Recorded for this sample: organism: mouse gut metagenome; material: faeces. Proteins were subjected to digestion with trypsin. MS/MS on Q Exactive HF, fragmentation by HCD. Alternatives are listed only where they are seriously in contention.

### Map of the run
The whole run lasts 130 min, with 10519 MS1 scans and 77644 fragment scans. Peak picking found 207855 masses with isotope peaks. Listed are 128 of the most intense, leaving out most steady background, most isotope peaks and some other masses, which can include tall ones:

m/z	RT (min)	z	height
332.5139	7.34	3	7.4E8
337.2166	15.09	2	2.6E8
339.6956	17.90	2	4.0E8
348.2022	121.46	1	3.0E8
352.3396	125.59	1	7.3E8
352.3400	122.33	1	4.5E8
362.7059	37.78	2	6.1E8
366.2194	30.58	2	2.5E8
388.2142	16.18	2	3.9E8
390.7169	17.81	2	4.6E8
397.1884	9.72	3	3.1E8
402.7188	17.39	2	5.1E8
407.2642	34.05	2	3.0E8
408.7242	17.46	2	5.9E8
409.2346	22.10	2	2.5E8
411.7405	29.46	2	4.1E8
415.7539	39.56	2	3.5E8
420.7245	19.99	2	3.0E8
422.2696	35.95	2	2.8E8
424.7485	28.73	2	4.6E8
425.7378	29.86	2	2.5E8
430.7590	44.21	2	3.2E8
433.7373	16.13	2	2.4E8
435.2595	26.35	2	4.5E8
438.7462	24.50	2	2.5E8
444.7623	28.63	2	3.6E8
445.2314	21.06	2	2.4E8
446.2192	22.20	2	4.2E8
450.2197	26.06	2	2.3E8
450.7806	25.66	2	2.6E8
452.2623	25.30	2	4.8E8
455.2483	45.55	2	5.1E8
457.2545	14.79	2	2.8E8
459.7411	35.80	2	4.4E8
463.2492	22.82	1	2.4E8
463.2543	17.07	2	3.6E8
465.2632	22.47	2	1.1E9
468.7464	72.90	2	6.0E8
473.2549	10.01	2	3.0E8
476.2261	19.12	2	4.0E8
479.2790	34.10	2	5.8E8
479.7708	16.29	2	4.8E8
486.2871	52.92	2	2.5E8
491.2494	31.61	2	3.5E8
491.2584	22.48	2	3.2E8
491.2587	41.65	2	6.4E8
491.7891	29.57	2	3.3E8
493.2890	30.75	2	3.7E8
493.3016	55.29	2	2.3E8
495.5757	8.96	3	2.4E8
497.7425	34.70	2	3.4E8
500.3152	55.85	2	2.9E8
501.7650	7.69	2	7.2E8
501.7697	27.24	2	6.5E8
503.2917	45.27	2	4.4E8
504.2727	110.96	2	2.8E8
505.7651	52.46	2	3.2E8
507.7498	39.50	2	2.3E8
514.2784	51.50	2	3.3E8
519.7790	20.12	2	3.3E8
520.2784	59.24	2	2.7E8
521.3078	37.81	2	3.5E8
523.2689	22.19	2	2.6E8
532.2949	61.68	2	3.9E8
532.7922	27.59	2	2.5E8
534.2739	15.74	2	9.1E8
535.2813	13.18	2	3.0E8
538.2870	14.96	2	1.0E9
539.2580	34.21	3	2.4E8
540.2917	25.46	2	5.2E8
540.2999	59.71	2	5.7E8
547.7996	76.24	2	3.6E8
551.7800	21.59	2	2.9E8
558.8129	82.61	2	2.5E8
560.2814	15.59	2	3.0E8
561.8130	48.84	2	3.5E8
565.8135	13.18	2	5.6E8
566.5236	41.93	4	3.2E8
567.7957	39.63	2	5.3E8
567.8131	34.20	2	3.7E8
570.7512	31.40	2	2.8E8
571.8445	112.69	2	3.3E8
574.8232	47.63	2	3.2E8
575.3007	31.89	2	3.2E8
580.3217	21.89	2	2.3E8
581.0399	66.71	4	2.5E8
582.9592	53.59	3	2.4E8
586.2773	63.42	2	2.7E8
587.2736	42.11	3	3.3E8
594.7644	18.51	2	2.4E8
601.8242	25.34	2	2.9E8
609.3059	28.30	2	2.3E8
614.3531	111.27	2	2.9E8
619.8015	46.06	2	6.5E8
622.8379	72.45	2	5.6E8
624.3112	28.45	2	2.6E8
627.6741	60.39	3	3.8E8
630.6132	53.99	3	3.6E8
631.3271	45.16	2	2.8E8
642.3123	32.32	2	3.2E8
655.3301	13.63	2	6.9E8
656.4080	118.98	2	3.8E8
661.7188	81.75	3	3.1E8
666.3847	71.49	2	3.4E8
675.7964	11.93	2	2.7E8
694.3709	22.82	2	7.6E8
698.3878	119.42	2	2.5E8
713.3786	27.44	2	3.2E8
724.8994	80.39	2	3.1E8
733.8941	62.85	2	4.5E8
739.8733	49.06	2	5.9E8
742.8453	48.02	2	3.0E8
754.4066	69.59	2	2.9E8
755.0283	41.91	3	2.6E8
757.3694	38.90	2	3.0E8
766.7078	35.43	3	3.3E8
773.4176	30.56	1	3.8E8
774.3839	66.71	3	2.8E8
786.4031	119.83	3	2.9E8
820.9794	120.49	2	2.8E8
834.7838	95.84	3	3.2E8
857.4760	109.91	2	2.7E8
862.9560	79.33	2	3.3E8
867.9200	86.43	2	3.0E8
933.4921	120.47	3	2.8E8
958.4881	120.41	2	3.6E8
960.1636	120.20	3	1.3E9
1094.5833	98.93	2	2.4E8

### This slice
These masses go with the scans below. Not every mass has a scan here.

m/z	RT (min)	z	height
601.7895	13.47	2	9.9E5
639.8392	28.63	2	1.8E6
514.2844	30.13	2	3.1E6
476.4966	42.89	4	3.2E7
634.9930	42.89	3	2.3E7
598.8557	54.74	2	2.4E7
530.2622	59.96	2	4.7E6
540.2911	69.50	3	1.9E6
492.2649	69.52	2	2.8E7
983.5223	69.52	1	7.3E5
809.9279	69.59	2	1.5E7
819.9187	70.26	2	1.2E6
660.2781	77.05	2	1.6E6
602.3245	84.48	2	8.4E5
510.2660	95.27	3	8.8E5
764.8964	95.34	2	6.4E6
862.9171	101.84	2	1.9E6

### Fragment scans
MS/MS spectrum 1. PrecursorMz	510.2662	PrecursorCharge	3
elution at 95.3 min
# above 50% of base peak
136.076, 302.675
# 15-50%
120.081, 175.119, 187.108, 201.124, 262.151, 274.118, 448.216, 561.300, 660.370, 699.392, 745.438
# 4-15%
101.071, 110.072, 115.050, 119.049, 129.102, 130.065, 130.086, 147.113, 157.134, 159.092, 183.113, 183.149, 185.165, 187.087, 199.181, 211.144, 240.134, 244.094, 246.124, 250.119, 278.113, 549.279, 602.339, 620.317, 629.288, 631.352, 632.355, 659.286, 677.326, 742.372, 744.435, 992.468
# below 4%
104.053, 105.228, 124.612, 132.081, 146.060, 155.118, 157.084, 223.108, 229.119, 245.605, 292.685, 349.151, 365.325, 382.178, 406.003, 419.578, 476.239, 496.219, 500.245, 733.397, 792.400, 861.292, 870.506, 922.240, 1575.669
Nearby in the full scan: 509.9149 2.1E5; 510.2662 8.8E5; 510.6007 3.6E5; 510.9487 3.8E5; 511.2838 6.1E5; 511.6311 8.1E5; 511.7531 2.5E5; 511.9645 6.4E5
Sequence: NYAFYPIVIADSR
P(correct): 99%
Peak assignments:
120.081 → imm F
136.076 → imm Y
175.119 → y1
183.149 → internal PI-CO
211.144 → internal PI
250.119 → a2
262.151 → y2
278.113 → b2
349.151 → b3
382.178 → internal YAF
448.216 → y4
496.219 → b4
561.300 → y5
659.286 → b5
660.370 → y6
870.506 → y8

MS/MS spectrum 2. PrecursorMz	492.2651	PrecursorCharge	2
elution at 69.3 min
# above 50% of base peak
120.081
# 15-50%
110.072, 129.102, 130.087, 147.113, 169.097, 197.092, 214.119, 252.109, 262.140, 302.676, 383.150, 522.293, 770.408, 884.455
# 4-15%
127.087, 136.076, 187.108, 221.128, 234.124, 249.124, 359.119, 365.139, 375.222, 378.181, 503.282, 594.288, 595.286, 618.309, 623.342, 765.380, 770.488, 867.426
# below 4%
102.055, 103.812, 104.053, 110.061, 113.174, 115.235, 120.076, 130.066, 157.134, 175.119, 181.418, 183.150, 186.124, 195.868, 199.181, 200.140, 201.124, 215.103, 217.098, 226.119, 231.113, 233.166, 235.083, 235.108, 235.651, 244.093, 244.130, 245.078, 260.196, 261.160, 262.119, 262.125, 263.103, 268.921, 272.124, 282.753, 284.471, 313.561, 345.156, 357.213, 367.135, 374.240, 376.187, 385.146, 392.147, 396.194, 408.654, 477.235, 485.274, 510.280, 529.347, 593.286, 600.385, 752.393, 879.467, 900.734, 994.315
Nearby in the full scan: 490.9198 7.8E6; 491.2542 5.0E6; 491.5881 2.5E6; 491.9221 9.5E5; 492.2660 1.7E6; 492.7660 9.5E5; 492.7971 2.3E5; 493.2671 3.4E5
Sequence: VNFTFLDK
P(correct): 99%
Peak assignments:
120.081 → imm F
129.102 → y1-H2O
130.087 → y1-NH3
147.113 → y1
186.124 → a2
197.092 → b2-NH3
214.119 → b2
221.128 → internal FT-CO
231.113 → internal FT-H2O
233.166 → internal FL-CO
234.124 → internal NF-CO
244.130 → y2-H2O
249.124 → internal FT
261.160 → internal FL
262.119 → internal NF
262.140 → y2
357.213 → y3-H2O
375.222 → y3
376.187 → internal FLD
378.181 → internal FTF-H2O
396.194 → internal FTF
477.235 → internal TFLD
522.293 → y4
623.342 → y5
752.393 → y6-H2O
770.408 → y6
867.426 → y7-NH3
884.455 → y7

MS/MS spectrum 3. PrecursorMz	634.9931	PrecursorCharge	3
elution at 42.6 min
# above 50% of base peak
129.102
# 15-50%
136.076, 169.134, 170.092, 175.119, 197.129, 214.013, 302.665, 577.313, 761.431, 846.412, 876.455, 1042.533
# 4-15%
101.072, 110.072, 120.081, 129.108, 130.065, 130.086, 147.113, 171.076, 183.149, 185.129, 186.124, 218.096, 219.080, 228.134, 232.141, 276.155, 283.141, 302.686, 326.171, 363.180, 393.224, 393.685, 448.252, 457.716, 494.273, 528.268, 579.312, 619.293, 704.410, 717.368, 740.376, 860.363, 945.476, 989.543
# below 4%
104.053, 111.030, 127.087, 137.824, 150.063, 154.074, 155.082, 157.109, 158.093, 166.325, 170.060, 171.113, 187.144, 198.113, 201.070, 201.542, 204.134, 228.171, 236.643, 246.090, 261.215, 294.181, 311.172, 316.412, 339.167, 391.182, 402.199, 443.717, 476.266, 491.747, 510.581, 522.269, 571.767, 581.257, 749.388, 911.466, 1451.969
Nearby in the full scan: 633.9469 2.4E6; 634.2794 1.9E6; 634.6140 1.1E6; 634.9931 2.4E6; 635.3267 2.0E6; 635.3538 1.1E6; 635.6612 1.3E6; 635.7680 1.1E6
Sequence: RFSHSGNQLDGPITAFR
P(correct): 99%
Peak assignments:
101.072 → imm Q
110.072 → imm H
120.081 → imm F
157.109 → y1-H2O
158.093 → y1-NH3
175.119 → y1
393.224 → y3
393.685 → b7 2+
457.716 → b8 2+
476.266 → y4-H2O
494.273 → y4
528.268 → b4
571.767 → b10 2+
704.410 → y6
761.431 → y7
876.455 → y8
989.543 → y9

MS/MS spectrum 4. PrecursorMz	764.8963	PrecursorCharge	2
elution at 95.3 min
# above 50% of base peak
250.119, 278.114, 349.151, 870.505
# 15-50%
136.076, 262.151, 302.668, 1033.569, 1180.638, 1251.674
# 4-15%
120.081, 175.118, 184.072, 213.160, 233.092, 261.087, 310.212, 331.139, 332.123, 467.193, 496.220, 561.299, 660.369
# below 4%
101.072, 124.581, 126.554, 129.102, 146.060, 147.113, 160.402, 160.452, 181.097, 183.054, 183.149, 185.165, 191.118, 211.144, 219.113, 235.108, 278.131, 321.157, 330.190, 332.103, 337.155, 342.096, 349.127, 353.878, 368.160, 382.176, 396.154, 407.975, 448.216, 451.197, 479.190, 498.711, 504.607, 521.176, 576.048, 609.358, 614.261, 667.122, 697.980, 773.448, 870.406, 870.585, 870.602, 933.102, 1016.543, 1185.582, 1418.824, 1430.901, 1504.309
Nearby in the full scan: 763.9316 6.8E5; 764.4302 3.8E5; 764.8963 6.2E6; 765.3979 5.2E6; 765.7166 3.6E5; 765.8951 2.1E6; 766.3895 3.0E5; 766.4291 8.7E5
The same neutral mass as scan 1, in a different charge state and at about the same time. Shared peaks include scan 1's b3, b4, y1, y2, y4, y5, y6 and y8.
Sequence: NYAFYPIVIADSR
P(correct): 99%
Peak assignments:
120.081 → imm F
136.076 → imm Y
175.118 → y1
183.149 → internal PI-CO
185.165 → internal IV-CO
191.118 → internal AF-CO
211.144 → internal PI
213.160 → internal IV
219.113 → internal AF
235.108 → internal YA
250.119 → a2
261.087 → b2-NH3
262.151 → y2
278.114 → b2
310.212 → internal PIV
321.157 → a3
331.139 → b3-H2O
332.123 → b3-NH3
349.151 → b3
382.176 → internal YAF
448.216 → y4
479.190 → b4-NH3
496.220 → b4
561.299 → y5
609.358 → internal PIVIAD
660.369 → y6
773.448 → y7
870.505 → y8
1016.543 → y9-NH3
1033.569 → y9
1180.638 → y10
1251.674 → y11

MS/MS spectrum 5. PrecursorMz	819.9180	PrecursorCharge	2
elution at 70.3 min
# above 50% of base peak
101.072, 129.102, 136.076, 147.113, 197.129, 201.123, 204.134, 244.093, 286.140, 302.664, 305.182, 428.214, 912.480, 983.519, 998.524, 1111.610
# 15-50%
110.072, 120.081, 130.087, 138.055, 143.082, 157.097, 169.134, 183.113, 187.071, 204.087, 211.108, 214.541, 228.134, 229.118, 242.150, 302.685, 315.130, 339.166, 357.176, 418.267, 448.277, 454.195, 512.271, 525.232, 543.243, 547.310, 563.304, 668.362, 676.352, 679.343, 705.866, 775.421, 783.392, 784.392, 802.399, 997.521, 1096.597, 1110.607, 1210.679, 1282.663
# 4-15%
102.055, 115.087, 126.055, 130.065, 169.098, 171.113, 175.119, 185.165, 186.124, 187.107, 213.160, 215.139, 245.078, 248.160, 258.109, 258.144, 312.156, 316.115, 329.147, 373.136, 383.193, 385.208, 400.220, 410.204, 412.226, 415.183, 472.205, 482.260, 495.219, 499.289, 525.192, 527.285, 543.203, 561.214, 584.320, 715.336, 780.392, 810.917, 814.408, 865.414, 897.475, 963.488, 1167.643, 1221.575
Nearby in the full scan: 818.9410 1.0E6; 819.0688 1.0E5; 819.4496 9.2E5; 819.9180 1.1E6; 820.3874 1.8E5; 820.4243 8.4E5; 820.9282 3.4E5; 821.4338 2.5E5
Sequence: EVQDAIAHVEELTGK
P(correct): 90%
Peak assignments:
101.072 → imm Q
102.055 → a1
110.072 → imm H
129.102 → y1-H2O
130.087 → y1-NH3
147.113 → y1
186.124 → y2-H2O
187.107 → y2-NH3
201.123 → a2
204.134 → y2
211.108 → b2-H2O
229.118 → b2
305.182 → y3
315.130 → internal QDA
339.166 → b3-H2O
357.176 → b3
418.267 → y4
428.214 → internal QDAI
454.195 → b4-H2O
472.205 → b4
495.219 → internal HVEE
525.232 → b5-H2O
543.243 → b5
547.310 → y5
584.320 → y11 2+
676.352 → y6
705.866 → y13 2+
775.421 → y7
810.917 → prec-H2O 2+
912.480 → y8
963.488 → b9
983.519 → y9
1096.597 → y10
1167.643 → y11
1221.575 → b11
1282.663 → y12

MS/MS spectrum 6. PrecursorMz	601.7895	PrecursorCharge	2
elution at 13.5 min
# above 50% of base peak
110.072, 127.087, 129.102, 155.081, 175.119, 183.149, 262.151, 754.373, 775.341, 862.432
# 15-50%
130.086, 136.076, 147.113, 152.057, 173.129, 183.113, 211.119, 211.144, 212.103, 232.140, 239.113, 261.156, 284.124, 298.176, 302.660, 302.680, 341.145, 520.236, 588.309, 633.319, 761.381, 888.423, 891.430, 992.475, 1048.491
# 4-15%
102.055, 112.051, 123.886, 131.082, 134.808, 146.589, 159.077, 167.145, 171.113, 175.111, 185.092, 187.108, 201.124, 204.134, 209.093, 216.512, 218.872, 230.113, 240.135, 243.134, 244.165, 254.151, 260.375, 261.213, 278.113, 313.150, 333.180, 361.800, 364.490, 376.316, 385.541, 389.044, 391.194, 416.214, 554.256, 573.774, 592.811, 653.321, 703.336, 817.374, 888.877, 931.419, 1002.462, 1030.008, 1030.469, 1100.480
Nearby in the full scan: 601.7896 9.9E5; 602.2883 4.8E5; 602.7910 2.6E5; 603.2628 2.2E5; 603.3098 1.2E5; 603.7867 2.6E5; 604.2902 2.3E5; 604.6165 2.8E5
Sequence: GPGETQIETDR
P(correct): 99%
Peak assignments:
102.055 → imm E
127.087 → a2
155.081 → b2
175.119 → y1
212.103 → b3
284.124 → internal PGE
313.150 → a4
341.145 → b4
391.194 → y3
520.236 → y4
633.319 → y5
761.381 → y6
862.432 → y7
1048.491 → y9

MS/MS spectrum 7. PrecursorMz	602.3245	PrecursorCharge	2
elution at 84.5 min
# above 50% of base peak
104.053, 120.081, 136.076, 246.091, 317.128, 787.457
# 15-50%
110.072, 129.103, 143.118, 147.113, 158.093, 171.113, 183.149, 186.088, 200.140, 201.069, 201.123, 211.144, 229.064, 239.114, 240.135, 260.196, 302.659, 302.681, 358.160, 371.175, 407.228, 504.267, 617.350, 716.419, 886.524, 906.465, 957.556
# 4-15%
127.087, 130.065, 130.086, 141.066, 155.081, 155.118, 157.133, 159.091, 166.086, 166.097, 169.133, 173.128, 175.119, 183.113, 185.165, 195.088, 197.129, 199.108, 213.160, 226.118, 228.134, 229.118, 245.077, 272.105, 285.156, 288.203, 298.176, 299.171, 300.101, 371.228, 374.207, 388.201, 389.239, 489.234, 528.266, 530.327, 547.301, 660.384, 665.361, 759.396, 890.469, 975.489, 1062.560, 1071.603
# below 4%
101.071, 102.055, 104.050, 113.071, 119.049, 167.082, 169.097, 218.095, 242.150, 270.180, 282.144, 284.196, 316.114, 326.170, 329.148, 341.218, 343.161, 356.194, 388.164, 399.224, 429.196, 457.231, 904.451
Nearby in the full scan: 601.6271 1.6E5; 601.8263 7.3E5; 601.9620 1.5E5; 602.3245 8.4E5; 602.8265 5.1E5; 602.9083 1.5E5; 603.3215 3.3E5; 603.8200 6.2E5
Sequence: MNAVAVIDELK with an M+1 precursor
P(correct): 90%
Peak assignments:
102.055 → imm E
104.053 → imm M
129.103 → y1-H2O
130.086 → y1-NH3
147.113 → y1
218.095 → a2
229.064 → b2-NH3
242.150 → internal AVA
246.091 → b2
260.196 → y2
270.180 → internal VAV
284.196 → internal AVI
285.156 → internal NAV
300.101 → b3-NH3
317.128 → b3
341.218 → internal AVAV
356.194 → internal NAVA
358.160 → internal IDE
371.228 → y3-H2O
389.239 → y3
399.224 → internal AVID
457.231 → internal VIDE
504.267 → y4
617.350 → y5
716.419 → y6
787.457 → y7
886.524 → y8
957.556 → y9
1071.603 → y10

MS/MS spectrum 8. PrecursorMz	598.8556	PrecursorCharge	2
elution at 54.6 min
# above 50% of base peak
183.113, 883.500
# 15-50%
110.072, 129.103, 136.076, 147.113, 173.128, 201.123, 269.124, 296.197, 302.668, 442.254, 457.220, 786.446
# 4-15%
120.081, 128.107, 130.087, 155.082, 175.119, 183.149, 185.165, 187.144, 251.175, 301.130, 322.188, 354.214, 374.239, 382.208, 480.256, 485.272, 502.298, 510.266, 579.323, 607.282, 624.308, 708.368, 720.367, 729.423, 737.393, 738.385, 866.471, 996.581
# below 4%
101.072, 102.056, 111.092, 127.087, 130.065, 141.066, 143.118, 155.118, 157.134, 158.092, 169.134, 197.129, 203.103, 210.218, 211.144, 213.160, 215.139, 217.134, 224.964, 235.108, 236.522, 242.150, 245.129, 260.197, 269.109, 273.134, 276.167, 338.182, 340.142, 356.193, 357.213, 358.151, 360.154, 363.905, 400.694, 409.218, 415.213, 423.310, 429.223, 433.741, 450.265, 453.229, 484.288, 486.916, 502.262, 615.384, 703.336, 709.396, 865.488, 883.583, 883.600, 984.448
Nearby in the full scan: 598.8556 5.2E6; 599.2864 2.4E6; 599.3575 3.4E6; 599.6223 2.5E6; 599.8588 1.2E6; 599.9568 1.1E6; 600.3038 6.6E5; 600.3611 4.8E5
Sequence: not identified

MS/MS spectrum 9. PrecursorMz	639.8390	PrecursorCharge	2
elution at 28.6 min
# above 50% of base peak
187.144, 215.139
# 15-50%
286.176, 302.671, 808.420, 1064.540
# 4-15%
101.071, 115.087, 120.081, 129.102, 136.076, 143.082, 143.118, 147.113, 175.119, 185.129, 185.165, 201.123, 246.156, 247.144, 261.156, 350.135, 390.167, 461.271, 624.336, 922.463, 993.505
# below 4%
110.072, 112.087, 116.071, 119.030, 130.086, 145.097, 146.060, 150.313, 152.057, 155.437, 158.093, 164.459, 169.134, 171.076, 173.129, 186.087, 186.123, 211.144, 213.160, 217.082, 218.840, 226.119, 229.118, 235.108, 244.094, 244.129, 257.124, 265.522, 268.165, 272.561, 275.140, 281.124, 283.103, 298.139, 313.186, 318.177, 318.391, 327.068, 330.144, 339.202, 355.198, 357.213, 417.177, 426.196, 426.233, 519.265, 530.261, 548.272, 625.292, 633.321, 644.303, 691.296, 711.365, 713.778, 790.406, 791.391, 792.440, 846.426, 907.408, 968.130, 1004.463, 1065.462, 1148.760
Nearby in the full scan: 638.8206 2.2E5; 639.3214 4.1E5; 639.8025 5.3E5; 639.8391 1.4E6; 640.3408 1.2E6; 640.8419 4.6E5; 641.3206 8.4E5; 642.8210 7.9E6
Sequence: TLAANPSYSINK
P(correct): 99%
Peak assignments:
115.087 → internal AA-CO
129.102 → y1-H2O
130.086 → y1-NH3
136.076 → imm Y
143.082 → internal AA
147.113 → y1
158.093 → internal AN-CO
173.129 → internal SI-CO
185.129 → internal LA
186.087 → internal AN
187.144 → a2
201.123 → internal SI
215.139 → b2
244.129 → y2-NH3
257.124 → internal AAN
261.156 → y2
268.165 → b3-H2O
286.176 → b3
339.202 → b4-H2O
357.213 → b4
461.271 → y4
548.272 → internal PSYSI
624.336 → y5
711.365 → y6
790.406 → y7-H2O
791.391 → y7-NH3
808.420 → y7
922.463 → y8
993.505 → y9
1064.540 → y10

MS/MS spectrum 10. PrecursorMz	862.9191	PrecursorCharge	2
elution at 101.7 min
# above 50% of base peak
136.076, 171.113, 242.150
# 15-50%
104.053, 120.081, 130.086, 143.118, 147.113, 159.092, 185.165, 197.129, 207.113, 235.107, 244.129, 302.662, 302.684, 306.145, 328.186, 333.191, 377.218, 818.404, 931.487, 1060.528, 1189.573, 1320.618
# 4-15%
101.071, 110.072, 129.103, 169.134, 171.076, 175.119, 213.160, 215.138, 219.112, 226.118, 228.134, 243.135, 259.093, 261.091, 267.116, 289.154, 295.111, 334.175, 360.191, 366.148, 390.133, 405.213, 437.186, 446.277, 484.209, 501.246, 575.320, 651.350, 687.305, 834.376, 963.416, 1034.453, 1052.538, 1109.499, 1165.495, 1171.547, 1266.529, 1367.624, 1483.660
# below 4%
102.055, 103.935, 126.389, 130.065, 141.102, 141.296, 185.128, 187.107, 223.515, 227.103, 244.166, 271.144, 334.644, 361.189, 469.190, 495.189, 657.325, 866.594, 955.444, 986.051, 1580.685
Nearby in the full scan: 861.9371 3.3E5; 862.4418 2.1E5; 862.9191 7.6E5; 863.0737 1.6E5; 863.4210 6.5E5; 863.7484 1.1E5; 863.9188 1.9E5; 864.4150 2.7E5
Sequence: no reliable match

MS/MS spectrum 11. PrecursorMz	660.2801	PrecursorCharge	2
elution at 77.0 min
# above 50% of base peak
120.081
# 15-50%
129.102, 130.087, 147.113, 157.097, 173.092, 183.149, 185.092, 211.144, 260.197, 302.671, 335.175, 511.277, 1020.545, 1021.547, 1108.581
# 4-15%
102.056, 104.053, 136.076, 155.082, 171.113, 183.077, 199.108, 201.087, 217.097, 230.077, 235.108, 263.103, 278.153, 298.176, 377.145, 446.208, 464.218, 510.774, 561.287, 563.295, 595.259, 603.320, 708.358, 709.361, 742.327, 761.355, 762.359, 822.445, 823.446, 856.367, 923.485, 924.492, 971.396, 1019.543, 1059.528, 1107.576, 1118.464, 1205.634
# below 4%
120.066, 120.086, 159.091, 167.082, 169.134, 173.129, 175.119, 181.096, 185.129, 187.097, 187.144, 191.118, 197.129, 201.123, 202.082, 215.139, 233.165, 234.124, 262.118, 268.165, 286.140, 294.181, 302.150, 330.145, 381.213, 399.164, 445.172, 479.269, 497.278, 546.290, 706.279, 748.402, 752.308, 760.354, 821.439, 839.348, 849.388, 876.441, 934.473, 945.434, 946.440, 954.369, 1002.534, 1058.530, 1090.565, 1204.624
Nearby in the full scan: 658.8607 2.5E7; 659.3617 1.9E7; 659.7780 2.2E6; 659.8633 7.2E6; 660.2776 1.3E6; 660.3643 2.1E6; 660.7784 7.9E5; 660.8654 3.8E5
Sequence: EAFDNFMEGMK with an M+1 precursor
P(correct): 99%
Peak assignments:
102.056 → a1
104.053 → imm M
120.081 → imm F
129.102 → y1-H2O
130.087 → y1-NH3
147.113 → y1
173.092 → a2
183.077 → b2-H2O
201.087 → b2
278.153 → y2
330.145 → b3-H2O
335.175 → y3
377.145 → internal FDN
445.172 → b4-H2O
446.208 → y4-H2O
464.218 → y4
595.259 → y5
706.279 → b6-H2O
742.327 → y6
839.348 → y7-NH3
856.367 → y7
954.369 → y8-NH3
971.396 → y8
1118.464 → y9

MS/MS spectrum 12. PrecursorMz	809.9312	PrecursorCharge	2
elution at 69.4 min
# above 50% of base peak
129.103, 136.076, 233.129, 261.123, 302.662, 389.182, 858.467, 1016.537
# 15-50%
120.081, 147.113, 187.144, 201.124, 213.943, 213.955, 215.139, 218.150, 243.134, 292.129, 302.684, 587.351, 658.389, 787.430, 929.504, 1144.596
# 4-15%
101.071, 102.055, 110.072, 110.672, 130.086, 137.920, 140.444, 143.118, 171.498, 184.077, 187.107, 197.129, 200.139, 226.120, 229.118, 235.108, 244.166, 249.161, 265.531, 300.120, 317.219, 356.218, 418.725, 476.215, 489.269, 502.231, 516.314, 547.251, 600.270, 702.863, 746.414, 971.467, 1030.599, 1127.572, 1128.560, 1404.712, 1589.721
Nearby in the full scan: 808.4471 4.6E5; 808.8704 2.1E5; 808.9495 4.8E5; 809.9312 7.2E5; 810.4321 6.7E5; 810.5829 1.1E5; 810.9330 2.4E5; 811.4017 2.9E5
Sequence: LTPYQSAAEAAQAVAK
P(correct): 99%
Peak assignments:
101.071 → imm Q
102.055 → imm E
129.103 → y1-H2O
130.086 → y1-NH3
136.076 → imm Y
147.113 → y1
187.144 → a2
197.129 → b2-H2O
200.139 → y2-H2O
201.124 → y2-NH3
215.139 → b2
218.150 → y2
233.129 → internal PY-CO
261.123 → internal PY
292.129 → internal YQ
317.219 → y3
389.182 → internal PYQ
476.215 → internal PYQS
516.314 → y5
547.251 → internal PYQSA
587.351 → y6
658.389 → y7
702.863 → y14 2+
787.430 → y8
858.467 → y9
929.504 → y10
1016.537 → y11
1127.572 → y12-NH3
1144.596 → y12
1404.712 → y14

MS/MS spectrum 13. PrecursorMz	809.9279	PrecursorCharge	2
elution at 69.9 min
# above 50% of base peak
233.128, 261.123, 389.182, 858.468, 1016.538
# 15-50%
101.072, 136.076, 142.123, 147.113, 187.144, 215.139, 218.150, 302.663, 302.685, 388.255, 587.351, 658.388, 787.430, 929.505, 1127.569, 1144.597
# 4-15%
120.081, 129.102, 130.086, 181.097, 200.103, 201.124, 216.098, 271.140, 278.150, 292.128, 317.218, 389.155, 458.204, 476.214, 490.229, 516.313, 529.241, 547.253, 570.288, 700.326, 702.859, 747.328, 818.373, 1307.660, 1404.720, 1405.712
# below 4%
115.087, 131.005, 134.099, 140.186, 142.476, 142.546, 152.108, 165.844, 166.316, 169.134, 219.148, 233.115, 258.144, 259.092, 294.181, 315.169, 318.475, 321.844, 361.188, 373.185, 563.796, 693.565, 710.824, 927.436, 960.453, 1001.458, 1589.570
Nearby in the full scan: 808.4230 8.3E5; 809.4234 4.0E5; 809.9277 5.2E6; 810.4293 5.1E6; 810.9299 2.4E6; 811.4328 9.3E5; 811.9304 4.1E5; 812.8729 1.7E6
The same precursor as scan 12. Shared peaks include scan 12's y7, y8, y9, y10, y11, y12, y14 and y14 2+.
Sequence: LTPYQSAAEAAQAVAK
P(correct): 99%
Peak assignments:
101.072 → imm Q
129.102 → y1-H2O
130.086 → y1-NH3
136.076 → imm Y
147.113 → y1
187.144 → a2
200.103 → internal AQ
201.124 → y2-NH3
215.139 → b2
216.098 → internal QS
218.150 → y2
233.128 → internal PY-CO
261.123 → internal PY
271.140 → internal AAQ
292.128 → internal YQ
294.181 → b3-H2O
317.218 → y3
388.255 → y4
389.182 → internal PYQ
476.214 → internal PYQS
490.229 → internal TPYQ
516.313 → y5
547.253 → internal PYQSA
563.796 → y12-H2O 2+
587.351 → y6
658.388 → y7
702.859 → y14 2+
787.430 → y8
858.468 → y9
929.505 → y10
1016.538 → y11
1127.569 → y12-NH3
1144.597 → y12
1307.660 → y13
1404.720 → y14
1405.712 → y14 13C

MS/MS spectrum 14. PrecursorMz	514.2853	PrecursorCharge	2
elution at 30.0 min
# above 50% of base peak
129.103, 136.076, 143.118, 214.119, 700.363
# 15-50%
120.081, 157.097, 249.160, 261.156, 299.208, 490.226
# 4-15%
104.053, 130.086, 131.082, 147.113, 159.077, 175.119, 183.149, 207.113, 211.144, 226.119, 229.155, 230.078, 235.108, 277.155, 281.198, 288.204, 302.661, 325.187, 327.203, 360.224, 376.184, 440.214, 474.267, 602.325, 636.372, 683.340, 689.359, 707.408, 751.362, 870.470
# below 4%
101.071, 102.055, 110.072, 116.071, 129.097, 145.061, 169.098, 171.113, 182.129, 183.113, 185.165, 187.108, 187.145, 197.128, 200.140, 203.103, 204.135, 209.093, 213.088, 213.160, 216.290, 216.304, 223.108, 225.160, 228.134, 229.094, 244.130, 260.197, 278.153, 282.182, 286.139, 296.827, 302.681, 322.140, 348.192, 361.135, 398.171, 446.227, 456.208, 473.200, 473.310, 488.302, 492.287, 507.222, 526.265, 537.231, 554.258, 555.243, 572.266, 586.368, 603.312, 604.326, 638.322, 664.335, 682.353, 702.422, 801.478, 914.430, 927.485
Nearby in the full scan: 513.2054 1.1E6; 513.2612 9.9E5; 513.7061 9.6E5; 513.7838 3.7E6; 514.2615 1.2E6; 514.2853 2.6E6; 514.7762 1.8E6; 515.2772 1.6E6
Sequence: GVGIPINDNK with an M+1 precursor
P(correct): 99%
Peak assignments:
129.103 → a2
130.086 → y1-NH3
147.113 → y1
157.097 → b2
214.119 → b3
244.130 → y2-NH3
261.156 → y2
299.208 → a4
325.187 → internal PIN
327.203 → b4
376.184 → y3
440.214 → internal PIND
473.200 → y4-NH3
490.226 → y4
554.258 → internal PINDN
603.312 → y5
682.353 → y6-H2O
683.340 → y6-NH3
700.363 → y6
870.470 → y8

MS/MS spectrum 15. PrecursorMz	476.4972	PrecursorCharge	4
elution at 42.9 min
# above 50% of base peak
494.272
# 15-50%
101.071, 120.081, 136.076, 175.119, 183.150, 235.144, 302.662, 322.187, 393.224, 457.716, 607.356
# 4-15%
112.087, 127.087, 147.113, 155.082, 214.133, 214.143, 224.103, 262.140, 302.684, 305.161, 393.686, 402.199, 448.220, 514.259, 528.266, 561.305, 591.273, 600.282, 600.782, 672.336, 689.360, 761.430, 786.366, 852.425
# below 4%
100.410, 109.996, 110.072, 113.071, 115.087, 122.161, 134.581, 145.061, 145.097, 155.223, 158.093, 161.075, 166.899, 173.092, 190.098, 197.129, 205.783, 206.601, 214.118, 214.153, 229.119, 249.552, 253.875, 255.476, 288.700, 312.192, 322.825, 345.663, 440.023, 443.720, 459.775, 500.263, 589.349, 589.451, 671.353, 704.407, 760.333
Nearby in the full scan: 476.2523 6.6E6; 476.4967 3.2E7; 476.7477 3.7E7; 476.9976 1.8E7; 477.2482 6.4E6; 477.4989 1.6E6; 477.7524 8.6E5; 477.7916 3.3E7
The same neutral mass as scan 3, at another charge and at about the same time. Shared peaks include that scan's b4, b7 2+, b8 2+, y1, y3, y4, y6 and y7.
Sequence: RFSHSGNQLDGPITAFR
P(correct): 99%
Peak assignments:
101.071 → imm Q
110.072 → imm H
112.087 → imm R-NH3
120.081 → imm F
127.087 → internal GP-CO
145.061 → internal SG
145.097 → internal TA-CO
155.082 → internal GP
158.093 → y1-NH3
173.092 → internal TA
175.119 → y1
229.119 → internal LD
305.161 → y2-NH3
312.192 → internal PIT
322.187 → y2
393.224 → y3
393.686 → b7 2+
457.716 → b8 2+
494.272 → y4
514.259 → b9 2+
528.266 → b4
589.349 → y5-H2O
591.273 → b11-H2O 2+
600.282 → b11 2+
600.782 → b11 2+ 13C
607.356 → y5
704.407 → y6
761.430 → y7
786.366 → b7

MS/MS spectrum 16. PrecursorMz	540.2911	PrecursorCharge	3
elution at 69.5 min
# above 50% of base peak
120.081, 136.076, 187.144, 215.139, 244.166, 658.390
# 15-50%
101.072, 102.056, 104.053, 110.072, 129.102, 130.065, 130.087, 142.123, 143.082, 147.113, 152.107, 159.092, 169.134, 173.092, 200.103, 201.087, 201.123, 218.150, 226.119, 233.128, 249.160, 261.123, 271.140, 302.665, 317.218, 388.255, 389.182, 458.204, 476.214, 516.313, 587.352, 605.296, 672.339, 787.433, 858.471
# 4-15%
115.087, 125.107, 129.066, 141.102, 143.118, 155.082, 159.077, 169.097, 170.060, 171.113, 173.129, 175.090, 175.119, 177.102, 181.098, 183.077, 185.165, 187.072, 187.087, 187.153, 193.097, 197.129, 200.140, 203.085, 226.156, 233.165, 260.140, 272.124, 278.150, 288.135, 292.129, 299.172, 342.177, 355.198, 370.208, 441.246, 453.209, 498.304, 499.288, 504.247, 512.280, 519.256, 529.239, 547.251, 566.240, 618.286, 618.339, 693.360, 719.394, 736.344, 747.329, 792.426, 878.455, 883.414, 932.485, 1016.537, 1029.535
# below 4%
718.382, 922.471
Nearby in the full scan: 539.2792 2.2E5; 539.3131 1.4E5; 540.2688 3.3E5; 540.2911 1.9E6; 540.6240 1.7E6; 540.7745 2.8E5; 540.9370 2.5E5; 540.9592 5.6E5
Same neutral mass as scan 12, in a different charge state and at about the same time. Shared peaks include scan 12's y2, y3, y5, y6, y7, y8, y9 and y11.
Sequence: LTPYQSAAEAAQAVAK
P(correct): 90%
Peak assignments:
101.072 → imm Q
102.056 → imm E
129.102 → y1-H2O
130.087 → y1-NH3
136.076 → imm Y
147.113 → y1
187.144 → a2
197.129 → b2-H2O
200.140 → y2-H2O
201.123 → y2-NH3
215.139 → b2
218.150 → y2
271.140 → internal AAQ
272.124 → internal AAE
299.172 → internal QAV
317.218 → y3
342.177 → internal AAQA
370.208 → internal AQAV
388.255 → y4
389.182 → internal PYQ
476.214 → internal PYQS
499.288 → y5-NH3
516.313 → y5
547.251 → internal PYQSA
587.352 → y6
618.286 → internal PYQSAA
658.390 → y7
672.339 → b6-H2O
787.433 → y8
858.471 → y9
1016.537 → y11

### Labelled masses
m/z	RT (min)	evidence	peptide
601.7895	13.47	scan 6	GPGETQIETDR
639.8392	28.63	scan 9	TLAANPSYSINK
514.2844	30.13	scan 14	GVGIPINDNK with an M+1 precursor
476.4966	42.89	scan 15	RFSHSGNQLDGPITAFR
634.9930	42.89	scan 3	RFSHSGNQLDGPITAFR
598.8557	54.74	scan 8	unlabelled
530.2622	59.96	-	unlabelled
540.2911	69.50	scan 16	LTPYQSAAEAAQAVAK
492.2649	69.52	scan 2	VNFTFLDK
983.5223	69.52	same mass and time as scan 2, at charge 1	VNFTFLDK
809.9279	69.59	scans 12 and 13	LTPYQSAAEAAQAVAK
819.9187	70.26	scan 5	EVQDAIAHVEELTGK
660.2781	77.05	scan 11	EAFDNFMEGMK with an M+1 precursor
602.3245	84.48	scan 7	MNAVAVIDELK with an M+1 precursor
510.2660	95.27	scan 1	NYAFYPIVIADSR
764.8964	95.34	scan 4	NYAFYPIVIADSR
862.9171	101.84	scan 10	unlabelled